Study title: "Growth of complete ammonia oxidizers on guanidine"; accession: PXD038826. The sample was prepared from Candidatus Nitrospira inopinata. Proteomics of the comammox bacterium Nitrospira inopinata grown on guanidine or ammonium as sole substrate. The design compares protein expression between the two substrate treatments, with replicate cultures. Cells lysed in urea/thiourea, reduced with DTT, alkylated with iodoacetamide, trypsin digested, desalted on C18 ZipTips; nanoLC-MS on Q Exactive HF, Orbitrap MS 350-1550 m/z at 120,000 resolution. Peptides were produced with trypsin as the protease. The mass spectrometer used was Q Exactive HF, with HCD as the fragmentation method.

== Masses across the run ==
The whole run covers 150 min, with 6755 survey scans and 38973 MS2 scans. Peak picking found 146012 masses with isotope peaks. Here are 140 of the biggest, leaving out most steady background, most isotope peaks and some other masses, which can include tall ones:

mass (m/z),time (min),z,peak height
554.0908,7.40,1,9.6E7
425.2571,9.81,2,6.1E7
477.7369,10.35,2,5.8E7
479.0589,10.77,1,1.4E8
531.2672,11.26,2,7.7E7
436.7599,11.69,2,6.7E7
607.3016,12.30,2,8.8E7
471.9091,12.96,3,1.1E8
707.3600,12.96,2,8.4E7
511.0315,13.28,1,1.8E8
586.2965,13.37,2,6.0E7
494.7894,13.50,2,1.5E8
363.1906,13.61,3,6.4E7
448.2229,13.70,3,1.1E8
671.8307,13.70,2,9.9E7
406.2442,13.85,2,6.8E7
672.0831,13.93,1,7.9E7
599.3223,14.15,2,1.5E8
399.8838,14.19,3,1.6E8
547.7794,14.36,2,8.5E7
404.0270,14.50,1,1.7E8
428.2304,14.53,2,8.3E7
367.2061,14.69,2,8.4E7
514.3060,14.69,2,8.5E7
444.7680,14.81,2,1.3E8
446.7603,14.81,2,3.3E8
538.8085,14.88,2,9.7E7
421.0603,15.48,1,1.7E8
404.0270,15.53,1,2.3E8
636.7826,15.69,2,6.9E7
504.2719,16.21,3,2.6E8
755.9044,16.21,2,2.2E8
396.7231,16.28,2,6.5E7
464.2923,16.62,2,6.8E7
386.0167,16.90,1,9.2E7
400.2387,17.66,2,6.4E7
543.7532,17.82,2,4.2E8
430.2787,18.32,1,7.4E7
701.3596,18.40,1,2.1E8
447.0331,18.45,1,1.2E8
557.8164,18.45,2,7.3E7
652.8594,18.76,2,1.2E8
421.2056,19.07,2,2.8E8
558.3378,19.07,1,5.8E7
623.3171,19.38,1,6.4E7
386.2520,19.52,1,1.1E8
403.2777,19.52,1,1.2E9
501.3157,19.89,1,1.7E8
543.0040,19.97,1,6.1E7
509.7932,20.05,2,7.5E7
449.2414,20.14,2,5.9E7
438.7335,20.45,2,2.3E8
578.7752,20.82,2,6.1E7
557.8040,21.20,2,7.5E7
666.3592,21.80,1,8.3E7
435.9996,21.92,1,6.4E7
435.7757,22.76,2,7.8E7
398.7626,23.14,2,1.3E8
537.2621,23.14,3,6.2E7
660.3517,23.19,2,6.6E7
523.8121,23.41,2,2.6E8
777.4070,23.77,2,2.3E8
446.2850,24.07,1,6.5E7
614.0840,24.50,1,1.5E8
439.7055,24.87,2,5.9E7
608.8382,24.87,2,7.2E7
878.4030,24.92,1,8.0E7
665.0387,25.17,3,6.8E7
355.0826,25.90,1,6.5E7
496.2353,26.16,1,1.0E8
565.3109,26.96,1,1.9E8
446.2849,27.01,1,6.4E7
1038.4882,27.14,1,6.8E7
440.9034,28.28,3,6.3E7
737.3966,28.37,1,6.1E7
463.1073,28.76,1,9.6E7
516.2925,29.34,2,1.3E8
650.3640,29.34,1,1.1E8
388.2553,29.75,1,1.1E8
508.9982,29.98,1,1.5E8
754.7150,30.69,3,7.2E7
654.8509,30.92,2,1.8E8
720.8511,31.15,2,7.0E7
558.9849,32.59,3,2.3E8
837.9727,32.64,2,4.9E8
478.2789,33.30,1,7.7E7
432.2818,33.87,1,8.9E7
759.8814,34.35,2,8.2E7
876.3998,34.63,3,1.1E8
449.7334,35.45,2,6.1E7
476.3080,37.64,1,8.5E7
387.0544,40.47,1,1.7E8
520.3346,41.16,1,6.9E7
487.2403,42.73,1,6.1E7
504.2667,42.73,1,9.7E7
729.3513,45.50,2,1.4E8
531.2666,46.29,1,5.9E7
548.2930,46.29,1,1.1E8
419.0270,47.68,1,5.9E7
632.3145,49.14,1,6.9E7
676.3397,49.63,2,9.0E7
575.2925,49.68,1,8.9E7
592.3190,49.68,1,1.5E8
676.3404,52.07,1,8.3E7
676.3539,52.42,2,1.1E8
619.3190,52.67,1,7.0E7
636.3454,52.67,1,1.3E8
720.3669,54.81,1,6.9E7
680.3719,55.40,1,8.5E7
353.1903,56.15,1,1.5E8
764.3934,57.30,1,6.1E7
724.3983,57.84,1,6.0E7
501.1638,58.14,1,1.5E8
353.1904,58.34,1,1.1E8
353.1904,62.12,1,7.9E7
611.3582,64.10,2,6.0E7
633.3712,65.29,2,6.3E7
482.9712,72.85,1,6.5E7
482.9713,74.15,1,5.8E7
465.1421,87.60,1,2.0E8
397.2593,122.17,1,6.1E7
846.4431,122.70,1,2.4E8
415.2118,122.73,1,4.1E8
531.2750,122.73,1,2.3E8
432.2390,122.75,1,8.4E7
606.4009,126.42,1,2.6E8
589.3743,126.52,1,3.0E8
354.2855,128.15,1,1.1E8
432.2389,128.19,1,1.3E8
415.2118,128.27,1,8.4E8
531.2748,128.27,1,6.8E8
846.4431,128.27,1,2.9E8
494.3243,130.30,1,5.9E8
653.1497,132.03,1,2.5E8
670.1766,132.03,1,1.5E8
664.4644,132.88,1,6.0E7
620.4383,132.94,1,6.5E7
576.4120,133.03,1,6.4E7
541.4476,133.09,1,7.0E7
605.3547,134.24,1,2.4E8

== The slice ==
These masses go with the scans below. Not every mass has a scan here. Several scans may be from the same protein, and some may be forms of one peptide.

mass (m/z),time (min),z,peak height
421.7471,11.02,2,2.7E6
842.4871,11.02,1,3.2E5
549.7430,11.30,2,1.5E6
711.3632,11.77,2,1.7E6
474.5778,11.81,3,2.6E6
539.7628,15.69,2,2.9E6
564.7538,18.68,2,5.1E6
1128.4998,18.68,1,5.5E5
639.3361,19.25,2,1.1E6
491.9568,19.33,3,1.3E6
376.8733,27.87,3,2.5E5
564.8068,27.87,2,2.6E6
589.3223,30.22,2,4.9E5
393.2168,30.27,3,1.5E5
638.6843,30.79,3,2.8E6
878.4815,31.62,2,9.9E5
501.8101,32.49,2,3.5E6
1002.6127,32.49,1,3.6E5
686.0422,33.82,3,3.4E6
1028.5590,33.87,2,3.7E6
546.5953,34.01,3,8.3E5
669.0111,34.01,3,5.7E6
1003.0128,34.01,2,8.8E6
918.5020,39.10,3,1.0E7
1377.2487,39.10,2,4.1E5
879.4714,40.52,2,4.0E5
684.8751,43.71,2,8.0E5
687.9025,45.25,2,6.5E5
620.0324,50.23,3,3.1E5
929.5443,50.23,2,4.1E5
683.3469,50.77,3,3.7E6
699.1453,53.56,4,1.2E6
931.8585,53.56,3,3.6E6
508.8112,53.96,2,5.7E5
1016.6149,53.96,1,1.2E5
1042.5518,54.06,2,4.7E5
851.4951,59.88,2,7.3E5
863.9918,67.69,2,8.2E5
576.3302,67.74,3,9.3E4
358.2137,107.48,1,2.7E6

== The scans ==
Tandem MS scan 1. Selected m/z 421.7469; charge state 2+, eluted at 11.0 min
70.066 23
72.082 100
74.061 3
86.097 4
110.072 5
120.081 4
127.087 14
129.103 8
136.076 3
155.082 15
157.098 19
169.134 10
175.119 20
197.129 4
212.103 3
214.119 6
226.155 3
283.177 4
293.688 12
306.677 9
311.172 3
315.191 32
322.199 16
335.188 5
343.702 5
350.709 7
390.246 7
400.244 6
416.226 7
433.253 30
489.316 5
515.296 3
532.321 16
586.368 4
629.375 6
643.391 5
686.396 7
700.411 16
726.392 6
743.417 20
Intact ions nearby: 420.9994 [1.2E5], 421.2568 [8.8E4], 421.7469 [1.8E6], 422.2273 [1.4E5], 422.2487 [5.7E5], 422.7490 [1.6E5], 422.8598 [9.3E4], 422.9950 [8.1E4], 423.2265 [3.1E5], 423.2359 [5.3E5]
Fragment assignments:
  175.12 y1
  433.25 y3
  532.32 y4
  629.38 y5
  315.19 y5++
  686.40 y6
  343.70 y6++
  743.42 y7
  157.10 b2
  214.12 b3
  311.17 b4
  416.23 y3-NH3
  515.30 y4-NH3
  306.68 y5-NH3++
  335.19 y6-NH3++
  726.39 y7-NH3
  129.10 a2
  283.18 a4
  127.09 int. GP-CO
  155.08 int. GP
  169.13 int. PV-CO
  197.13 int. PV
  212.10 int. GGP
  70.07 immonium P
  72.08 immonium V
Candidate peptides:
- VGGPVSK(+43.01)R (confidence 85%)

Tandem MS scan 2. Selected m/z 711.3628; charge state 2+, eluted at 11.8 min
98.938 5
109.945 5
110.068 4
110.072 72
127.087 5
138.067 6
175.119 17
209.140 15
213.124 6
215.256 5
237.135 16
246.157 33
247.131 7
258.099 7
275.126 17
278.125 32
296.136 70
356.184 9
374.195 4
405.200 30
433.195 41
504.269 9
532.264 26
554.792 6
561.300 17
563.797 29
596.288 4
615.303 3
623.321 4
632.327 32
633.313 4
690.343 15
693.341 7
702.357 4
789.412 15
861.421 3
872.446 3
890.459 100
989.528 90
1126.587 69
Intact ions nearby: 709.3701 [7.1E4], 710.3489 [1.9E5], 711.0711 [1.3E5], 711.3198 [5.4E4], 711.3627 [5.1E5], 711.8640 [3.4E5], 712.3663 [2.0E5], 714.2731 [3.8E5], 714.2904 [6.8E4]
Fragment assignments:
  175.12 y1
  246.16 y2
  561.30 y5
  690.34 y6
  789.41 y7
  890.46 y8
  989.53 y9
  1126.59 y10
  563.80 y10++
  632.33 y11++
  296.14 b3
  433.20 b4
  532.26 b5
  633.31 b6
  861.42 b8
  872.45 y8-H2O
  554.79 y10-H2O++
  623.32 y11-H2O++
  278.13 b3-H2O
  615.30 b6-H2O
  405.20 a4
  504.27 a5
  702.36 parent-H2O++
  209.14 int. HV-CO
  237.14 int. HV
  247.13 int. HH-CO
  275.13 int. HH
  374.20 int. HHV
  110.07 immonium H
Candidate peptides:
- SAHHVTVESVEAR (confidence 99%)

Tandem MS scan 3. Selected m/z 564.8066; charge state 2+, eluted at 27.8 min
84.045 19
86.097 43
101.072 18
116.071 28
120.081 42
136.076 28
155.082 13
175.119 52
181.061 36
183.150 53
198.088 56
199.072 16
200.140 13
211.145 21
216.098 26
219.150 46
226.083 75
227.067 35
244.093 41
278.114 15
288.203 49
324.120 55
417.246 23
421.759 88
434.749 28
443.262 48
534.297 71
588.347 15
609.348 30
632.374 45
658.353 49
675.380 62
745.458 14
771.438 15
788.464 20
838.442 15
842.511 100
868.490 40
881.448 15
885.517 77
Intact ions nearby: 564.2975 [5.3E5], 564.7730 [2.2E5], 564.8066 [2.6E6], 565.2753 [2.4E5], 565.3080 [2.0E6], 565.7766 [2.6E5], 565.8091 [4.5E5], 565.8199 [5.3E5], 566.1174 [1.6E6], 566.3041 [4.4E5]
Fragment assignments:
  175.12 y1
  288.20 y2
  417.25 y3
  588.35 y4
  675.38 y5
  788.46 y6
  885.52 y7
  443.26 y7++
  244.09 b2
  658.35 y5-NH3
  771.44 y6-NH3
  868.49 y7-NH3
  434.75 y7-NH3++
  226.08 b2-H2O
  227.07 b2-NH3
  324.12 b3-NH3
  101.07 a1
  216.10 a2
  183.15 int. PL-CO
  211.15 int. PL
  84.05 immonium E-H2O
  86.10 immonium L/I
Candidate peptides:
- QDPLSK(+43.01)ELR (confidence 90%)

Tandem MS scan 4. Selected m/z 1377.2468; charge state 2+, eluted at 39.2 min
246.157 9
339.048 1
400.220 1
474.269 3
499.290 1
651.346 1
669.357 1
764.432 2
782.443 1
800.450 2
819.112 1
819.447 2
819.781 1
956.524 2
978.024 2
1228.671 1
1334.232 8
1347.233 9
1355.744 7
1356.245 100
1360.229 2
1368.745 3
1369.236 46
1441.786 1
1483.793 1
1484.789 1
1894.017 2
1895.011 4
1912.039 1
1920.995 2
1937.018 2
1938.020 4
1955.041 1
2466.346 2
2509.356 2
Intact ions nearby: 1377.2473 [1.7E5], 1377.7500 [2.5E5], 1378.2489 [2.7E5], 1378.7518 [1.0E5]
Fragment assignments:
  246.16 y2
  474.27 y4
  400.22 b4
  499.29 b5
  800.45 b8
  956.52 y8-NH3
  1483.79 y13-NH3
  1937.02 y17-NH3
  669.36 b7-H2O
  782.44 b8-H2O
  1368.75 parent-NH3++
  1484.79 y13-NH3 isotope
Candidate peptides:
- TIGQVSTIPQEVPATSK(+43.01)TRLEVEAR (confidence 35%)

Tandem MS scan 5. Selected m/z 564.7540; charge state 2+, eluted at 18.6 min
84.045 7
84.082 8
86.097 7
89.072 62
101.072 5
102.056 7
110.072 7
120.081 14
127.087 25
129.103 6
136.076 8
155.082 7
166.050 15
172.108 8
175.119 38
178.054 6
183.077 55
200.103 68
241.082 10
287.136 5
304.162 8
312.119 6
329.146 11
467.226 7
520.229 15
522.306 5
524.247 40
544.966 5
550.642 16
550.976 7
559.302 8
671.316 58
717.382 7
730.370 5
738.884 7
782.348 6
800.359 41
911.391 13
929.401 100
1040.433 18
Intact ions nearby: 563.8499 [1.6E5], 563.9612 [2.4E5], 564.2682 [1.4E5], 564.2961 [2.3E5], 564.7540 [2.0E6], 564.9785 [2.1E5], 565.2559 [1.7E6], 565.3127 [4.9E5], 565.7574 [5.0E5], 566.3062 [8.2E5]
Fragment assignments:
  175.12 y1
  304.16 y2
  467.23 y3
  524.25 y4
  671.32 y5
  800.36 y6
  929.40 y7
  200.10 b2
  329.15 b3
  287.14 y2-NH3
  782.35 y6-H2O
  911.39 y7-H2O
  1040.43 y8-NH3
  520.23 y8-H2O++
  183.08 b2-NH3
  312.12 b3-NH3
  172.11 a2
  84.05 immonium E-H2O
  101.07 immonium Q
  102.06 immonium E
  120.08 immonium F
  136.08 immonium Y
Candidate peptides:
- AQEEFGYER (confidence 99%)

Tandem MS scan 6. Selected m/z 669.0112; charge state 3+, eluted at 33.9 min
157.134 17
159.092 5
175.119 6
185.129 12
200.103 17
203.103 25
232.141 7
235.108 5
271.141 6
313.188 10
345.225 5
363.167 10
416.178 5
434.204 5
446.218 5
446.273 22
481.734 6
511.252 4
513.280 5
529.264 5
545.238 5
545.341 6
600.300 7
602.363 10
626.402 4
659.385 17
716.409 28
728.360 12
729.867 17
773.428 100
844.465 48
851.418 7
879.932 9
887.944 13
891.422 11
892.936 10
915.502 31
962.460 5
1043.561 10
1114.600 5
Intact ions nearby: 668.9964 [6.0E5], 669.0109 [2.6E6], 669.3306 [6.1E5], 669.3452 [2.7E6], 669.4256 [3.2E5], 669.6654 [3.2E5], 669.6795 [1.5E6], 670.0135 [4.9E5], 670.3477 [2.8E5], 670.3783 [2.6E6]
Fragment assignments:
  175.12 y1
  232.14 y2
  345.23 y3
  446.27 y4
  545.34 y5
  602.36 y6
  659.39 y7
  716.41 y8
  773.43 y9
  844.47 y10
  915.50 y11
  1043.56 y12
  1114.60 y13
  185.13 b2
  313.19 b3
  529.26 b5
  600.30 b6
  728.36 b7
  891.42 b8
  962.46 b9
  513.28 y12-H2O++
  511.25 b5-H2O
  157.13 a2
  200.10 int. AQ
  235.11 int. YA
  271.14 int. AQA
  363.17 int. AQY
  416.18 int. QSEA
  434.20 int. AQYA
Candidate peptides:
- ALQSEAQYAQAAGGGGVTLGR (confidence 99%)

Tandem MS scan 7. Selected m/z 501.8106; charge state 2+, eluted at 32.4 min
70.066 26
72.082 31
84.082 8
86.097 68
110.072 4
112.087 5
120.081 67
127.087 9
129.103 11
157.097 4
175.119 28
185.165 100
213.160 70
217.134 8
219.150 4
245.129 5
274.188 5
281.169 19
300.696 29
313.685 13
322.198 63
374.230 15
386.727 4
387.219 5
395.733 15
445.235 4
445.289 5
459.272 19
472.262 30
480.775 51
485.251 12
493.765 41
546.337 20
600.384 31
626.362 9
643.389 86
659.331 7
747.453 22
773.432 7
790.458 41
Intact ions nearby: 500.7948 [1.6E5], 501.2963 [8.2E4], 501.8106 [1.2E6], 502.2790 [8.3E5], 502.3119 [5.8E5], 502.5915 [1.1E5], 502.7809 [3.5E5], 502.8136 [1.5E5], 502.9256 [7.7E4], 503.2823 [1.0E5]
Fragment assignments:
  175.12 y1
  274.19 y2
  445.29 y3
  546.34 y4
  643.39 y5
  322.20 y5++
  790.46 y6
  395.73 y6++
  213.16 b2
  626.36 y5-NH3
  313.69 y5-NH3++
  773.43 y6-NH3
  386.73 y6-H2O++
  387.22 y6-NH3++
  185.17 a2
  217.13 int. FP-CO
  245.13 int. FP
  70.07 immonium P
  72.08 immonium V
  86.10 immonium L/I
  112.09 immonium R-NH3
  120.08 immonium F
Candidate peptides:
- LVFPTK(+43.01)VR (confidence 90%)

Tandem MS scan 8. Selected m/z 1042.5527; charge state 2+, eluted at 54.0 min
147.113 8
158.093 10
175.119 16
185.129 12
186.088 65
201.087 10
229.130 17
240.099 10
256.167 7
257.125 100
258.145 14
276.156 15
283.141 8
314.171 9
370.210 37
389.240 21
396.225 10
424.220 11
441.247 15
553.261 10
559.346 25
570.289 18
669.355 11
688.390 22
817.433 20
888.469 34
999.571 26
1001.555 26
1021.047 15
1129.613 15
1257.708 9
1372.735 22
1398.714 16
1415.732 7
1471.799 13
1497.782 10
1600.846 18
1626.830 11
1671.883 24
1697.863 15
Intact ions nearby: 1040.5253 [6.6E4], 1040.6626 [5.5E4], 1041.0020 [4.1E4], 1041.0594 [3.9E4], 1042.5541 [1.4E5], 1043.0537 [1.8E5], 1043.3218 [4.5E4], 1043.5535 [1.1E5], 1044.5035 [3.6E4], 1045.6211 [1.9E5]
Fragment assignments:
  147.11 y1
  276.16 y2
  389.24 y3
  559.35 y5
  688.39 y6
  817.43 y7
  888.47 y8
  1001.56 y9
  1129.61 y10
  1415.73 y12
  186.09 b2
  257.13 b3
  370.21 b4
  441.25 b5
  570.29 b6
  669.36 b7
  258.15 y2-H2O
  1398.71 y12-NH3
  1497.78 y13-NH3
  1626.83 y14-NH3
  1697.86 y15-NH3
  240.10 b3-NH3
  424.22 b5-NH3
  553.26 b6-NH3
  158.09 a2
  229.13 a3
  185.13 int. AL
  201.09 int. AE
  256.17 int. AAL
  314.17 int. LAE
Candidate peptides:
- NAALAEVDK(+43.01)QLAEEGLIEK (confidence 85%)

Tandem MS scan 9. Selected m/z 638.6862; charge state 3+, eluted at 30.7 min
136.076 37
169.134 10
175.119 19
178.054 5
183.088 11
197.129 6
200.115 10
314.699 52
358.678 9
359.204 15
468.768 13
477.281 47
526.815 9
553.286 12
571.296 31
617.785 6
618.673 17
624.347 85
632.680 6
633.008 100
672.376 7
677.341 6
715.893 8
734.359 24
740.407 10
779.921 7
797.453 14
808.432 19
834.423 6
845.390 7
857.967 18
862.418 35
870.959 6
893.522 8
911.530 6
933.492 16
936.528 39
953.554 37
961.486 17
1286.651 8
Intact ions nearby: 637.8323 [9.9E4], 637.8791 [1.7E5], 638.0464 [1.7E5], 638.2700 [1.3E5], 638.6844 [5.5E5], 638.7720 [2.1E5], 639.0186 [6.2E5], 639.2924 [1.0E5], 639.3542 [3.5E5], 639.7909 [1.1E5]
Fragment assignments:
  175.12 y1
  359.20 y3
  314.70 y5++
  953.55 y8
  477.28 y8++
  526.82 y9++
  672.38 y11++
  715.89 y12++
  779.92 y14++
  808.43 y15++
  857.97 y16++
  200.12 b1
  571.30 b6
  734.36 b7
  862.42 b8
  961.49 b9
  1286.65 b12
  740.41 y6-NH3
  936.53 y8-NH3
  468.77 y8-NH3++
  553.29 b6-H2O
  358.68 b7-H2O++
  845.39 b8-NH3
  834.42 a8
  933.49 a9
  632.68 parent-H2O+++
  633.01 parent-NH3+++
  169.13 int. VP-CO
  197.13 int. VP
  136.08 immonium Y
Candidate peptides:
- (+43.01)-RVGGASYQVPVEIRPSR (confidence 90%)

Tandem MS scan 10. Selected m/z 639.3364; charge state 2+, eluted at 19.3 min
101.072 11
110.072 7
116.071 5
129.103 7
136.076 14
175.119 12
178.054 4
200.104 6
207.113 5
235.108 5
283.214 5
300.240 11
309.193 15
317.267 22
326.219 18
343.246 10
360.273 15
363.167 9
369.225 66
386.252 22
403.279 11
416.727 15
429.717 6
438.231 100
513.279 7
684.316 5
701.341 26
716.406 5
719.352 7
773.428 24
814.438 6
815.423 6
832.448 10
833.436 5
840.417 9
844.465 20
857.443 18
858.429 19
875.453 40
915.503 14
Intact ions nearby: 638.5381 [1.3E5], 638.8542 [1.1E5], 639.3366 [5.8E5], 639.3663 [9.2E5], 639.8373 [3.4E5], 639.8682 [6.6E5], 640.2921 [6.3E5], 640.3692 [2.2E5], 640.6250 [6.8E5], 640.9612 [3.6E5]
Relative to scan 6, this peptide measures about 727.35 Da lighter. The peaks in common include that scan's y1, y8, y9, y10 and y11. Shifted by that mass: scan 6's b9 to 235.11 (b2 here).
Fragment assignments:
  175.12 y1
  716.41 y8
  773.43 y9
  844.47 y10
  915.50 y11
  235.11 b2
  363.17 b3
  513.28 y12-H2O++
  207.11 a2
  101.07 immonium Q
  136.08 immonium Y
Candidate peptides:
- YAQAAGGGGVTLGR (confidence 90%)

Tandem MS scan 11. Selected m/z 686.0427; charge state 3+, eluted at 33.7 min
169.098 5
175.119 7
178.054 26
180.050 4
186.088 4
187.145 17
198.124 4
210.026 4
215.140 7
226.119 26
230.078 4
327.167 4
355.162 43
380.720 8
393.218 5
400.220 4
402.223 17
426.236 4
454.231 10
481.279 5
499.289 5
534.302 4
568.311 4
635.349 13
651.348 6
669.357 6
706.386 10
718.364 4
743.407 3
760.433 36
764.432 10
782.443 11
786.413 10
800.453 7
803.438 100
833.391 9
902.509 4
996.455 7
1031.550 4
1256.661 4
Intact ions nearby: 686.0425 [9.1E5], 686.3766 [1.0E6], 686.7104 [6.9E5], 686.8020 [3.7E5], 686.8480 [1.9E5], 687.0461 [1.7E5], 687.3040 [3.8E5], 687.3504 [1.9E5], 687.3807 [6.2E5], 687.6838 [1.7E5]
Fragment assignments:
  175.12 y1
  534.30 y4
  635.35 y5
  706.39 y6
  803.44 y7
  402.22 y7++
  902.51 y8
  1031.55 y9
  1256.66 y11
  215.14 b2
  400.22 b4
  499.29 b5
  800.45 b8
  786.41 y7-NH3
  393.22 y7-H2O++
  481.28 b5-H2O
  568.31 b6-H2O
  669.36 b7-H2O
  782.44 b8-H2O
  187.15 a2
  169.10 int. PA
  186.09 int. GQ
  198.12 int. PQ-CO
  226.12 int. PQ
  355.16 int. PQE
  454.23 int. PQEV
Candidate peptides:
- TIGQVSTIPQEVPATSK(+43.01)TR (confidence 90%)

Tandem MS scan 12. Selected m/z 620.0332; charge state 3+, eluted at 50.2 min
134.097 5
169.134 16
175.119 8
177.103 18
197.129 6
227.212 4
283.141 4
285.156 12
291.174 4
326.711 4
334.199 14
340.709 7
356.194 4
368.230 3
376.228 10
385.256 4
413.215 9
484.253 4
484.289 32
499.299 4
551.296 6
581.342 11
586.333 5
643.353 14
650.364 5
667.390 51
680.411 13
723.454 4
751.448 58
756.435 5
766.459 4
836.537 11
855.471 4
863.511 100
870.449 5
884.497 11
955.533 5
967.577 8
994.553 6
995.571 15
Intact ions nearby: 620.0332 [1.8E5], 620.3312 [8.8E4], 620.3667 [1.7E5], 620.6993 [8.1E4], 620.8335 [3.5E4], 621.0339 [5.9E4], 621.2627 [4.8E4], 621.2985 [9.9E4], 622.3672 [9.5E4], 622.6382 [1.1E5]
Fragment assignments:
  175.12 y1
  385.26 y3
  499.30 y4
  667.39 y6
  334.20 y6++
  766.46 y7
  863.51 y8
  994.55 y9
  484.29 b4
  581.34 b5
  291.17 b5++
  680.41 b6
  340.71 b6++
  751.45 b7
  376.23 b7++
  995.57 b9
  368.23 y3-NH3
  650.36 y6-NH3
  723.45 a7
  967.58 a9
  169.13 int. PV-CO
  197.13 int. PV
  283.14 int. PAN
Candidate peptides:
- RVIDPVALMPVPANPLR (confidence 99%)

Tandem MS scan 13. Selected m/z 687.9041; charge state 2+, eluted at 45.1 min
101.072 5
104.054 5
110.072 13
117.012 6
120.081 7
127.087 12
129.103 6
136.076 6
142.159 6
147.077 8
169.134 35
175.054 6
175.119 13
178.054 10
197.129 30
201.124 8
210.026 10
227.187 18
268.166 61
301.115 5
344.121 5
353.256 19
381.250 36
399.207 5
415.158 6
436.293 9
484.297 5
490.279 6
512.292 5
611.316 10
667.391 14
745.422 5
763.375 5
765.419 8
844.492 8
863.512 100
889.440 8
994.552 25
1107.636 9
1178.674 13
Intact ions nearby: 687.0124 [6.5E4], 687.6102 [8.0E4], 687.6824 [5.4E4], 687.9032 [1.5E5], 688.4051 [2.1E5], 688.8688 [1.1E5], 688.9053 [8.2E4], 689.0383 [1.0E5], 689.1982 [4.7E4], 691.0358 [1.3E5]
Compared with scan 12, the neutral mass is about 483.28 Da lighter. The peaks in common include that scan's y1, y6, y8 and y9. Moved by the same mass: that scan's b6 to 197.13 (b2 here), b7 to 268.17 (b3 here), b9 to 512.29 (b5 here).
Fragment assignments:
  175.12 y1
  667.39 y6
  863.51 y8
  994.55 y9
  1107.64 y10
  1178.67 y11
  197.13 b2
  268.17 b3
  381.25 b4
  512.29 b5
  169.13 a2
  353.26 a4
  484.30 a5
  104.05 immonium M
Candidate peptides:
- PVALMPVPANPLR (confidence 99%)

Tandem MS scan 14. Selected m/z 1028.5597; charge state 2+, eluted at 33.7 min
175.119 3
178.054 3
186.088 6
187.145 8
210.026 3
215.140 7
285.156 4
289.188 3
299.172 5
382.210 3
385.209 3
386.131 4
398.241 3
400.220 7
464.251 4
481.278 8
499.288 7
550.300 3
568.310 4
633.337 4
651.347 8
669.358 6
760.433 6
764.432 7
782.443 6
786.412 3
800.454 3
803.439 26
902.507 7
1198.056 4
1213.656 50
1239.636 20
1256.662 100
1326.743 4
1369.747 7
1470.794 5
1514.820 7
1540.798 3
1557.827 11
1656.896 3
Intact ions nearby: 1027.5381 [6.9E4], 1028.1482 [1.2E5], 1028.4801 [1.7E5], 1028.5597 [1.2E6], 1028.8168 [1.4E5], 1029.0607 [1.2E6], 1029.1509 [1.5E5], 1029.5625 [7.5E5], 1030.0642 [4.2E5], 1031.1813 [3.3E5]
The same neutral mass as scan 11, in a different charge state and at about the same time. The peaks in common include scan 11's b2, b4, b5, b8, y1, y7, y8 and y11.
Fragment assignments:
  175.12 y1
  803.44 y7
  902.51 y8
  1256.66 y11
  1369.75 y12
  1470.79 y13
  1557.83 y14
  1656.90 y15
  215.14 b2
  400.22 b4
  499.29 b5
  800.45 b8
  786.41 y7-NH3
  1239.64 y11-NH3
  1540.80 y14-NH3
  382.21 b4-H2O
  481.28 b5-H2O
  568.31 b6-H2O
  669.36 b7-H2O
  782.44 b8-H2O
  187.15 a2
  186.09 int. GQ
  285.16 int. GQV
  299.17 int. IGQ
  398.24 int. IGQV
Candidate peptides:
- TIGQVSTIPQEVPATSK(+43.01)TR (confidence 85%)

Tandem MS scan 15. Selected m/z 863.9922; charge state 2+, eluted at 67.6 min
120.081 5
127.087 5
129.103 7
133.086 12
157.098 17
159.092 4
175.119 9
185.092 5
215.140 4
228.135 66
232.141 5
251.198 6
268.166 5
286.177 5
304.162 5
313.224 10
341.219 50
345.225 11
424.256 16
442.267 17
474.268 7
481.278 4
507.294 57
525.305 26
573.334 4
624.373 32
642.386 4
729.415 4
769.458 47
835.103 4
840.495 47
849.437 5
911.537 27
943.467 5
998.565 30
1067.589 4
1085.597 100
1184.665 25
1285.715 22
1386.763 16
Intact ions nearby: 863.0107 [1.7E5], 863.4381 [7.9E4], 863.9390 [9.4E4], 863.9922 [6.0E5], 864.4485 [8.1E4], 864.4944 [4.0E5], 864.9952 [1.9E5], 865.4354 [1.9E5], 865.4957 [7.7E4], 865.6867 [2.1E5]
Fragment assignments:
  175.12 y1
  232.14 y2
  345.23 y3
  474.27 y4
  573.33 y5
  769.46 y7
  840.50 y8
  911.54 y9
  998.57 y10
  1085.60 y11
  1184.67 y12
  1285.72 y13
  1386.76 y14
  157.10 b1
  228.14 b2
  341.22 b3
  442.27 b4
  642.39 b6
  729.42 b7
  1067.59 y11-H2O
  424.26 b4-H2O
  525.31 b5-H2O
  624.37 b6-H2O
  129.10 a1
  313.22 a3
  215.14 int. LT
  268.17 int. APV
  286.18 int. ALT
Candidate peptides:
- (+43.01)-LALTTVSSAAPVVELGR (confidence 90%)

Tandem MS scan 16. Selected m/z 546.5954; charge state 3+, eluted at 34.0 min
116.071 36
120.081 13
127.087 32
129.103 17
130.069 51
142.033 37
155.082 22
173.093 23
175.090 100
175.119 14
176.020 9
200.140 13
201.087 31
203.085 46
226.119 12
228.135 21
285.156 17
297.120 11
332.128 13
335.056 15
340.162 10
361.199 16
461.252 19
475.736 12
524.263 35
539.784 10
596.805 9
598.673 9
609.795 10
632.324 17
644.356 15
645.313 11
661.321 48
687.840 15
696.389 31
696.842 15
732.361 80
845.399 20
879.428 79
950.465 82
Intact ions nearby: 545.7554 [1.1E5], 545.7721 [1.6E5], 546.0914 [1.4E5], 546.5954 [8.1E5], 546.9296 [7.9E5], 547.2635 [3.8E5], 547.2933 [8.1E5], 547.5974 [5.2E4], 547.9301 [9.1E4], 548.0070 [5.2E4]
Fragment assignments: -
Candidate peptides: none found

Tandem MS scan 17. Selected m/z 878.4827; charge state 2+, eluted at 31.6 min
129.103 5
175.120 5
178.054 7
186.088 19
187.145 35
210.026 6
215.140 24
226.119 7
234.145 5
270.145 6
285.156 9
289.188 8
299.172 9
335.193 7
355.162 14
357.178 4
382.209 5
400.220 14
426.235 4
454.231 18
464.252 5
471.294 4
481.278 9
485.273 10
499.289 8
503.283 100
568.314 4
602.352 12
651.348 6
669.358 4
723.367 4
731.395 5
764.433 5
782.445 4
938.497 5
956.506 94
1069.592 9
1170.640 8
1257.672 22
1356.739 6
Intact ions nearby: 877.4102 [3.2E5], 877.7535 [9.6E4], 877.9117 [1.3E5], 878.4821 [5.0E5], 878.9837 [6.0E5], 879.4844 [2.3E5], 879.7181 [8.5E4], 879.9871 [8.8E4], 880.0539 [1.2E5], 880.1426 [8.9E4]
Compared with scan 14, this peptide measures about 300.15 Da lighter. The peaks in common include that scan's b2, b4 and b5. Shifted by that mass: that scan's y7 to 503.28 (y5 here), y8 to 602.35 (y6 here), y11 to 956.51 (y9 here), y12 to 1069.59 (y10 here), y13 to 1170.64 (y11 here).
Fragment assignments:
  234.15 y2
  335.19 y3
  503.28 y5
  602.35 y6
  731.40 y7
  956.51 y9
  1069.59 y10
  1170.64 y11
  1257.67 y12
  1356.74 y13
  215.14 b2
  400.22 b4
  499.29 b5
  129.10 y1-H2O
  485.27 y5-H2O
  938.50 y9-H2O
  382.21 b4-H2O
  481.28 b5-H2O
  568.31 b6-H2O
  669.36 b7-H2O
  782.45 b8-H2O
  187.15 a2
  471.29 a5
  186.09 int. GQ
  226.12 int. PQ
  270.15 int. PAT
  285.16 int. GQV
  299.17 int. IGQ
  355.16 int. PQE
  357.18 int. QEV
  454.23 int. PQEV
Candidate peptides:
- TIGQVSTIPQEVPATSK (confidence 99%)

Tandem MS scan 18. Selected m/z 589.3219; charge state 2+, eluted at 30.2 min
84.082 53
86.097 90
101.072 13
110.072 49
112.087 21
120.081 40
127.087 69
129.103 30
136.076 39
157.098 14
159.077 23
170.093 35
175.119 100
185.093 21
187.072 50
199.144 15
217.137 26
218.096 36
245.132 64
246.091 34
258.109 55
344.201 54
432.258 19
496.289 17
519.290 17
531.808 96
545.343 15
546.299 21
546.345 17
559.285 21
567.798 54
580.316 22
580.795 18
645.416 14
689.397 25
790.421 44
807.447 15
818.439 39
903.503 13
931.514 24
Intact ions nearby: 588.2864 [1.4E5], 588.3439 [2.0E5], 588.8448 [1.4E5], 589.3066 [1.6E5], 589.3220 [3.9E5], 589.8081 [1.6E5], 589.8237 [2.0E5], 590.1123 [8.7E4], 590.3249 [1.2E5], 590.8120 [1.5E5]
Fragment assignments:
  175.12 y1
  807.45 y6
  496.29 y8++
  531.81 y9++
  187.07 b2
  258.11 b3
  790.42 y6-NH3
  903.50 y7-NH3
  159.08 a2
  580.32 parent-H2O++
  86.10 immonium L/I
  112.09 immonium R-NH3
  120.08 immonium F
Candidate peptides:
- DAALSFIRER (confidence 90%)

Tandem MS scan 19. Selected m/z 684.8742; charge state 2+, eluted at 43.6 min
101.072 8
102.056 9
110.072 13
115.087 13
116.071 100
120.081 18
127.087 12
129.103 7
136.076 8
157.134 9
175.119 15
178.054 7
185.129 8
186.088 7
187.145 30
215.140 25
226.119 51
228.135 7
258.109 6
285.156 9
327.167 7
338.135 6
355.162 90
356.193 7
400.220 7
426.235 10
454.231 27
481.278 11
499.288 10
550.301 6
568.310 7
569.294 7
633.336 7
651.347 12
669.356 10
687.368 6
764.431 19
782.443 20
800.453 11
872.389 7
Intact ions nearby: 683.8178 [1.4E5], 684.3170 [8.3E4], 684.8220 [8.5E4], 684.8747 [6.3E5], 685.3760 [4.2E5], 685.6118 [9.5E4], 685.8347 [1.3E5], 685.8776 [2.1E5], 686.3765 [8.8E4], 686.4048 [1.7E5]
Relative to scan 17, the neutral mass is about 387.22 Da lighter. Shared peaks include that scan's b2, b4 and b5. Moved by the same mass: scan 17's y5 to 116.07 (y1 here), y9 to 569.29 (y5 here).
Fragment assignments:
  116.07 y1
  569.29 y5
  215.14 b2
  400.22 b4
  499.29 b5
  687.37 b7
  800.45 b8
  454.23 y4-H2O
  481.28 b5-H2O
  568.31 b6-H2O
  669.36 b7-H2O
  782.44 b8-H2O
  187.15 a2
  186.09 int. GQ
  226.12 int. PQ
  228.14 int. QV
  258.11 int. QE
  285.16 int. GQV
  355.16 int. PQE
  101.07 immonium Q
  102.06 immonium E
Candidate peptides:
- TIGQVSTIPQEVP (confidence 99%)

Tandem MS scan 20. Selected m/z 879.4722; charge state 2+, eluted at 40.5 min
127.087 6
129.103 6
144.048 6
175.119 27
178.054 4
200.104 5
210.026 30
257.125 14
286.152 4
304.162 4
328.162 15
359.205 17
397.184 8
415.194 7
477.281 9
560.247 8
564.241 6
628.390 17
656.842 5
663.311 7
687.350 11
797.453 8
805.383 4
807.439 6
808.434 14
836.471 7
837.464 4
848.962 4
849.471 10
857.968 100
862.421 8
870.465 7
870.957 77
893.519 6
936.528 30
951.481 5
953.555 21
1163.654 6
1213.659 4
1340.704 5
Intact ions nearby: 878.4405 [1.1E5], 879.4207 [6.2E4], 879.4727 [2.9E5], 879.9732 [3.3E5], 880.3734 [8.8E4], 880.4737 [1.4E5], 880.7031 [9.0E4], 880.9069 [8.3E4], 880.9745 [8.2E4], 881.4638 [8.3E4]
Compared with scan 9, the neutral mass is about 156.11 Da lighter. Recurring here: that scan's y1, y3, y8, y8++ and y15++. Shifted by that mass: that scan's b6 to 415.19 (b5 here), b9 to 805.38 (b8 here).
Fragment assignments:
  175.12 y1
  359.21 y3
  628.39 y5
  953.56 y8
  477.28 y8++
  808.43 y15++
  200.10 b2
  257.13 b3
  328.16 b4
  415.19 b5
  805.38 b8
  936.53 y8-NH3
  1163.65 y10-NH3
  397.18 b5-H2O
  560.25 b6-H2O
  870.47 parent-H2O++
  870.96 parent-NH3++
Candidate peptides:
- (+43.01)-VGGASYQVPVEIRPSR (confidence 90%)

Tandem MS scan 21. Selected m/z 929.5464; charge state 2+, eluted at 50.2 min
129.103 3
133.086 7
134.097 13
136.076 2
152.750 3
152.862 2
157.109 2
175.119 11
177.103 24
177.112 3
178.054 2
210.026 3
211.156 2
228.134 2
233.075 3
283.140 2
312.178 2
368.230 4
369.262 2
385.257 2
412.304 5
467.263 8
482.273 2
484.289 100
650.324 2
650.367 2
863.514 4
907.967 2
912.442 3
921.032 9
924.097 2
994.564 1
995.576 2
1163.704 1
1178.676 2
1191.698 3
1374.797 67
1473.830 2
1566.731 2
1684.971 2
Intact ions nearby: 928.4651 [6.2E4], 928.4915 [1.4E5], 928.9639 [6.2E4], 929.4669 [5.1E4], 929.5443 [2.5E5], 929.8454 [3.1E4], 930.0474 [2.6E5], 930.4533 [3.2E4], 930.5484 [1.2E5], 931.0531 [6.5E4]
Same neutral mass as scan 12, in a different charge state and at about the same time. Shared peaks include scan 12's b4, b9, y1, y3, y8 and y9.
Fragment assignments:
  175.12 y1
  385.26 y3
  863.51 y8
  994.56 y9
  1178.68 y11
  1374.80 y13
  369.26 b3
  484.29 b4
  995.58 b9
  1191.70 b11
  1473.83 b14
  157.11 y1-H2O
  368.23 y3-NH3
  482.27 y4-NH3
  650.37 y6-NH3
  467.26 b4-NH3
  1163.70 a11
  921.03 parent-NH3++
  283.14 int. PAN
Candidate peptides:
- RVIDPVALMPVPANPLR (confidence 99%)

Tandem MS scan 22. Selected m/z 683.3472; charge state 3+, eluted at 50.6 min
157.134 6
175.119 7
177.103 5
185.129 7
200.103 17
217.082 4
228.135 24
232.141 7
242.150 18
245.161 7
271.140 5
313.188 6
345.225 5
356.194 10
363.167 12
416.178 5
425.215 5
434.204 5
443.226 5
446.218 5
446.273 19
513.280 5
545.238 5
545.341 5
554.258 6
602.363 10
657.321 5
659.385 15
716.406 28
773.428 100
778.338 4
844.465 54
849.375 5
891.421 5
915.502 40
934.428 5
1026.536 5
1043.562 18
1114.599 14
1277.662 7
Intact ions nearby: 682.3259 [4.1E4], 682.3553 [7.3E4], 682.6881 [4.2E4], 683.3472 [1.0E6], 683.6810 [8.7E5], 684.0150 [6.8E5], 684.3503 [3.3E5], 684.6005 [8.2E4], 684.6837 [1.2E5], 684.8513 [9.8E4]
Compared with scan 6, this peptide measures about 43.01 Da heavier. Recurring here: that scan's y6, y7, y8, y9, y10, y11, y12 and y13. Shifted by that mass: that scan's b2 to 228.14, b3 to 356.19, b8 to 934.43.
Fragment assignments:
  175.12 y1
  232.14 y2
  345.23 y3
  446.27 y4
  545.34 y5
  602.36 y6
  659.39 y7
  716.41 y8
  773.43 y9
  844.47 y10
  915.50 y11
  1043.56 y12
  1114.60 y13
  1277.66 y14
  228.14 b2
  356.19 b3
  443.23 b4
  934.43 b8
  1026.54 y12-NH3
  513.28 y12-H2O++
  425.22 b4-H2O
  554.26 b5-H2O
  200.10 int. AQ
  217.08 int. SE
  242.15 int. LQ
  271.14 int. AQA
  363.17 int. AQY
  416.18 int. QSEA
  434.20 int. AQYA
Candidate peptides:
- (+43.01)-ALQSEAQYAQAAGGGGVTLGR (confidence 75%)

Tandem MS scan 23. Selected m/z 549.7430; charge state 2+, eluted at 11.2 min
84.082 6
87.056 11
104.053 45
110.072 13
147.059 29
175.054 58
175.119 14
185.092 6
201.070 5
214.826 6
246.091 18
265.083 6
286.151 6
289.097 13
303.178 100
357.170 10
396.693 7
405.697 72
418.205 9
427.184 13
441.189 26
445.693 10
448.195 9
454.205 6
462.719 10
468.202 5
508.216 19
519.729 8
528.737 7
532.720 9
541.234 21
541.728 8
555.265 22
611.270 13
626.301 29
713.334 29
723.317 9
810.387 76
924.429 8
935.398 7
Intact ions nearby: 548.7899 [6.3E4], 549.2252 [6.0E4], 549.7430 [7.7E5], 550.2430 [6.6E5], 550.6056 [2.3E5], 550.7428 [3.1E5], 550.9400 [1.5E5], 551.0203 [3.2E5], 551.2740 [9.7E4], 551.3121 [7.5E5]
Fragment assignments:
  175.12 y1
  303.18 y2
  418.21 y3
  555.27 y4
  626.30 y5
  713.33 y6
  357.17 y6++
  810.39 y7
  405.70 y7++
  924.43 y8
  462.72 y8++
  175.05 b1
  289.10 b2
  286.15 y2-NH3
  396.69 y7-H2O++
  454.21 y8-NH3++
  147.06 a1
  541.23 parent-NH3++
  185.09 int. PS
  508.22 int. PSAHD
  87.06 immonium N
  104.05 immonium M
  110.07 immonium H
Candidate peptides:
- (+43.01)-MNPSAHDQR (confidence 90%)

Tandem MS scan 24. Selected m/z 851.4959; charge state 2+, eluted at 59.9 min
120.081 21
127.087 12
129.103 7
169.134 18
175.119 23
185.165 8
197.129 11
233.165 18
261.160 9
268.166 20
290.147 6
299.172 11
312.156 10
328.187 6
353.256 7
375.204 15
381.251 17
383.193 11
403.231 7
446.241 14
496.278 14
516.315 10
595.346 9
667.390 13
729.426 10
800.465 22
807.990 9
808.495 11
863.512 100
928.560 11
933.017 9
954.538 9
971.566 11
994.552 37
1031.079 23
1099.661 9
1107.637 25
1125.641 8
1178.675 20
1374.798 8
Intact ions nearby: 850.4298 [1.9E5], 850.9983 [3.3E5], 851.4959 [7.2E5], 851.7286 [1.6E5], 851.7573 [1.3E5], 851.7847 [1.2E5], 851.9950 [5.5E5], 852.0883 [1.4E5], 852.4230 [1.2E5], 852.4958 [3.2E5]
Compared with scan 12, the neutral mass is about 156.10 Da lighter. The peaks in common include that scan's y1, y6, y8 and y9. Moved by the same mass: that scan's b4 to 328.19 (b3 here), b7 to 595.35 (b6 here).
Fragment assignments:
  175.12 y1
  667.39 y6
  863.51 y8
  994.55 y9
  1107.64 y10
  1178.68 y11
  1374.80 y13
  328.19 b3
  595.35 b6
  185.17 a2
  169.13 int. PV-CO
  197.13 int. PV
  268.17 int. PVA
  312.16 int. DPV
  381.25 int. PVAL
  383.19 int. DPVA
Candidate peptides:
- VIDPVALMPVPANPLR (confidence 90%)

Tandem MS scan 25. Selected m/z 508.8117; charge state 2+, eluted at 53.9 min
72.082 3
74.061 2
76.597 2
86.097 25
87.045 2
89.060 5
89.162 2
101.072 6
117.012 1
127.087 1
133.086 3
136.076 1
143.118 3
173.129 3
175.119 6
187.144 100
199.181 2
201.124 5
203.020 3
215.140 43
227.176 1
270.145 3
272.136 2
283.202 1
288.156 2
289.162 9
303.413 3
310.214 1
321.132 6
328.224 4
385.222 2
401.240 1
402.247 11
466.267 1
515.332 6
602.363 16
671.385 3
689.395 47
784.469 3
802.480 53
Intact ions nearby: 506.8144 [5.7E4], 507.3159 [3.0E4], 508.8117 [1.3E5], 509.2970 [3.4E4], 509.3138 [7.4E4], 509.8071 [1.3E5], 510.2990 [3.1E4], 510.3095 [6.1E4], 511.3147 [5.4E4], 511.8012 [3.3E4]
Fragment assignments:
  175.12 y1
  289.16 y3
  402.25 y4
  515.33 y5
  602.36 y6
  689.40 y7
  802.48 y8
  215.14 b2
  328.22 b3
  272.14 y3-NH3
  385.22 y4-NH3
  671.39 y7-H2O
  784.47 y8-H2O
  310.21 b3-H2O
  74.06 a1
  187.14 a2
  173.13 int. LS-CO
  199.18 int. LL-CO
  201.12 int. LS
  227.18 int. LL
  270.15 int. LSS-H2O
  288.16 int. LSS
  401.24 int. LLSS
  86.10 immonium L/I
Candidate peptides:
- TLLSSLLGGR (confidence 99%)

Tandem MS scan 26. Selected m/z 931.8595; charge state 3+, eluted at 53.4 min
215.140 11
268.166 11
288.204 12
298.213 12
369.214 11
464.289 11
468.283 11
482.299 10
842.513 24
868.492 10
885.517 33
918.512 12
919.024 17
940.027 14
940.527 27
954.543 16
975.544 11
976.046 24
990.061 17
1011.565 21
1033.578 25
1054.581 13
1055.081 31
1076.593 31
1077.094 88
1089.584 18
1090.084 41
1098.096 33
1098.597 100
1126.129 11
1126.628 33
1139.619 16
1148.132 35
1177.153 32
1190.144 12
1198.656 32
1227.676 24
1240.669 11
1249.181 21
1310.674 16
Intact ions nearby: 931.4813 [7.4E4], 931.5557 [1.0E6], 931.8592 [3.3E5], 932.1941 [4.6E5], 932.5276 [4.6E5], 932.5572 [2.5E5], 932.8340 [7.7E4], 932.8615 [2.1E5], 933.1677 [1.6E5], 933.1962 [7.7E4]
Fragment assignments:
  288.20 y2
  885.52 y7
  940.03 y16++
  975.54 y17++
  1054.58 y19++
  1098.10 y20++
  298.21 b3
  868.49 y7-NH3
  1089.58 y20-NH3++
  482.30 b5-H2O
  940.53 y16++ isotope
  976.05 y17++ isotope
  1055.08 y19++ isotope
  1090.08 y20-NH3++ isotope
Candidate peptides:
- LALTTVSSAAPVVELGRQDPLSK(+43.01)ELR (confidence 35%)

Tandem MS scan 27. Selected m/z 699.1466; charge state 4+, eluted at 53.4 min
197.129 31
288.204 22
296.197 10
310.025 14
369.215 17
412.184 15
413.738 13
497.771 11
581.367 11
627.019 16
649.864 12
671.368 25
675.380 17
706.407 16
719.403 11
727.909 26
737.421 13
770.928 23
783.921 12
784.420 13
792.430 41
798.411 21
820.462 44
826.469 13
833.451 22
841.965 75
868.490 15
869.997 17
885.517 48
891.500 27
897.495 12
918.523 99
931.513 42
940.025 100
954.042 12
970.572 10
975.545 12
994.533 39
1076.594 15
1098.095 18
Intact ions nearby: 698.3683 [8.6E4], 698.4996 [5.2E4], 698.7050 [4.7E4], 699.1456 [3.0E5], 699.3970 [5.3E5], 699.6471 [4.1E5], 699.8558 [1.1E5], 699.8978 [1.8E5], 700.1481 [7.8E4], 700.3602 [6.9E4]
Fragment assignments:
  288.20 y2
  675.38 y5
  885.52 y7
  671.37 y11++
  727.91 y12++
  792.43 y13++
  841.97 y14++
  891.50 y15++
  940.03 y16++
  627.02 y16+++
  975.55 y17++
  1098.10 y20++
  868.49 y7-NH3
  719.40 y12-NH3++
  783.92 y13-NH3++
  833.45 y14-NH3++
  931.51 y16-NH3++
  581.37 b6-H2O
  826.47 b9-H2O
  197.13 int. PV
  296.20 int. PVV
  784.42 y13-NH3++ isotope
Candidate peptides:
- LALTTVSSAAPVVELGRQDPLSK(+43.01)ELR (confidence 40%)

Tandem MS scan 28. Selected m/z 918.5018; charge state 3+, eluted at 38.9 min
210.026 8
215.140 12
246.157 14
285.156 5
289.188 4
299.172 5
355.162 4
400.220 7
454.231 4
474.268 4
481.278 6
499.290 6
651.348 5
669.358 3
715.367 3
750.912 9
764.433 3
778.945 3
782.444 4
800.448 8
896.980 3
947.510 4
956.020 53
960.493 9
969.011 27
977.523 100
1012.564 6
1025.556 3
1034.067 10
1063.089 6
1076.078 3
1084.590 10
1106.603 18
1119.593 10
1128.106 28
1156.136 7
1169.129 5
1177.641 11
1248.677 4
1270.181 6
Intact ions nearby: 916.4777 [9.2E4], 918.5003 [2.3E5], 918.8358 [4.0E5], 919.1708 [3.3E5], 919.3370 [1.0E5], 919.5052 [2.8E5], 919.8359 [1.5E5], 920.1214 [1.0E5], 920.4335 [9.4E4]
Fragment assignments:
  246.16 y2
  474.27 y4
  750.91 y13++
  977.52 y17++
  1034.07 y18++
  1084.59 y19++
  1128.11 y20++
  1177.64 y21++
  1270.18 y23++
  215.14 b2
  400.22 b4
  499.29 b5
  800.45 b8
  1025.56 b10
  969.01 y17-NH3++
  1119.59 y20-NH3++
  1169.13 y21-NH3++
  481.28 b5-H2O
  669.36 b7-H2O
  782.44 b8-H2O
  285.16 int. GQV
  299.17 int. IGQ
  355.16 int. PQE
  454.23 int. PQEV
Candidate peptides:
- TIGQVSTIPQEVPATSK(+43.01)TRLEVEAR (confidence 25%)

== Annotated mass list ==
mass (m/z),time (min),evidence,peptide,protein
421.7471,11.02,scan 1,VGGPVSK(+43.01)R,Uncharacterized protein (A0A0S4KQ46)
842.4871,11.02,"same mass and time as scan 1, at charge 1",VGGPVSK(+43.01)R,Uncharacterized protein (A0A0S4KQ46)
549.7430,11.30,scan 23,(+43.01)-MNPSAHDQR,Peptidase M24 (A0A0S4KSD3)
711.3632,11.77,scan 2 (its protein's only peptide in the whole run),SAHHVTVESVEAR,Uncharacterized protein (A0A0S4KSM0) (rests on one peptide)
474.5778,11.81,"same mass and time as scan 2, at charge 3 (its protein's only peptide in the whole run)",SAHHVTVESVEAR,Uncharacterized protein (A0A0S4KSM0) (rests on one peptide)
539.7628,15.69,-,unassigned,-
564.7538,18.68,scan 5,AQEEFGYER,Uncharacterized protein (A0A0S4KQ46)
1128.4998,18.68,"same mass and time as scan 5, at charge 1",AQEEFGYER,Uncharacterized protein (A0A0S4KQ46)
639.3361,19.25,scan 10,YAQAAGGGGVTLGR,Uncharacterized protein (A0A0S4KQ46)
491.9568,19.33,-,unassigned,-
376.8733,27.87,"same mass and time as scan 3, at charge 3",QDPLSK(+43.01)ELR,Uncharacterized protein (A0A0S4KQ46)
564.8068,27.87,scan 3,QDPLSK(+43.01)ELR,Uncharacterized protein (A0A0S4KQ46)
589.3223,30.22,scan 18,DAALSFIRER,Peptidase M24 (A0A0S4KSD3)
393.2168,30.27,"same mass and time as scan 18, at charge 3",DAALSFIRER,Peptidase M24 (A0A0S4KSD3)
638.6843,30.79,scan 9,(+43.01)-RVGGASYQVPVEIRPSR,rpsG
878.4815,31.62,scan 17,TIGQVSTIPQEVPATSK,Uncharacterized protein (A0A0S4KQ46)
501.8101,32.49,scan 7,LVFPTK(+43.01)VR,Uncharacterized protein (A0A0S4KQ46)
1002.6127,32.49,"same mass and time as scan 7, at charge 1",LVFPTK(+43.01)VR,Uncharacterized protein (A0A0S4KQ46)
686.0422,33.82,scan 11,TIGQVSTIPQEVPATSK(+43.01)TR,Uncharacterized protein (A0A0S4KQ46)
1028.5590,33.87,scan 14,TIGQVSTIPQEVPATSK(+43.01)TR,Uncharacterized protein (A0A0S4KQ46)
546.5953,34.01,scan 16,unassigned,-
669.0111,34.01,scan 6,ALQSEAQYAQAAGGGGVTLGR,Uncharacterized protein (A0A0S4KQ46)
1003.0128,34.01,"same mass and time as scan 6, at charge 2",ALQSEAQYAQAAGGGGVTLGR,Uncharacterized protein (A0A0S4KQ46)
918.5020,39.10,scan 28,TIGQVSTIPQEVPATSK(+43.01)TRLEVEAR (only a guess),"Uncharacterized protein (A0A0S4KQ46), if the peptide is right"
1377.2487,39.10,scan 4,TIGQVSTIPQEVPATSK(+43.01)TRLEVEAR (only a guess),"Uncharacterized protein (A0A0S4KQ46), if the peptide is right"
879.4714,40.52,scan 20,(+43.01)-VGGASYQVPVEIRPSR,rpsG
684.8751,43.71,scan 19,TIGQVSTIPQEVP,Uncharacterized protein (A0A0S4KQ46)
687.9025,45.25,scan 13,PVALMPVPANPLR,Uncharacterized protein (A0A0S4KQ46)
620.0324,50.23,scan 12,RVIDPVALMPVPANPLR,Uncharacterized protein (A0A0S4KQ46)
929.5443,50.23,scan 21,RVIDPVALMPVPANPLR,Uncharacterized protein (A0A0S4KQ46)
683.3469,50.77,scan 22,(+43.01)-ALQSEAQYAQAAGGGGVTLGR (uncertain),"Uncharacterized protein (A0A0S4KQ46), if the peptide is right"
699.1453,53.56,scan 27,LALTTVSSAAPVVELGRQDPLSK(+43.01)ELR (only a guess),"Uncharacterized protein (A0A0S4KQ46), if the peptide is right"
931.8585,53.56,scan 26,LALTTVSSAAPVVELGRQDPLSK(+43.01)ELR (only a guess),"Uncharacterized protein (A0A0S4KQ46), if the peptide is right"
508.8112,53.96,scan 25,TLLSSLLGGR,Peptidase M24 (A0A0S4KSD3)
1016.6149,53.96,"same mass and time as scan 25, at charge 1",TLLSSLLGGR,Peptidase M24 (A0A0S4KSD3)
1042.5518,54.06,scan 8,NAALAEVDK(+43.01)QLAEEGLIEK,Uncharacterized protein (A0A0S4KQ46)
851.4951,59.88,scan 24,VIDPVALMPVPANPLR,Uncharacterized protein (A0A0S4KQ46)
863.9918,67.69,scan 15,(+43.01)-LALTTVSSAAPVVELGR,Uncharacterized protein (A0A0S4KQ46)
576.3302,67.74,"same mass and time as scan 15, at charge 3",(+43.01)-LALTTVSSAAPVVELGR,Uncharacterized protein (A0A0S4KQ46)
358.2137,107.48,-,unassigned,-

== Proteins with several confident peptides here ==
- Scans 1, 3, 5, 6, 7, 8, 10, 11, 12, 13, 14, 15, 17, 19, 21 and 24: 14 peptides of Uncharacterized protein (NITINOP_1581, A0A0S4KQ46, Candidatus Nitrospira). These scans cover residues 37-44, 260-295 and 302-384 of its 452 residues. Scans 4, 22, 26, 27 and 28 may belong here too.
- Scans 9 and 20: 2 peptides of Small ribosomal subunit protein uS7 (rpsG, A0A0S4KQJ0, Candidatus Nitrospira). These scans cover residues 79-95 of its 156 residues.
- Scans 18, 23 and 25: 3 peptides of Peptidase M24 (NITINOP_1087, A0A0S4KSD3, Candidatus Nitrospira). These scans cover residues 1-9, 94-103 and 284-293 of its 400 residues.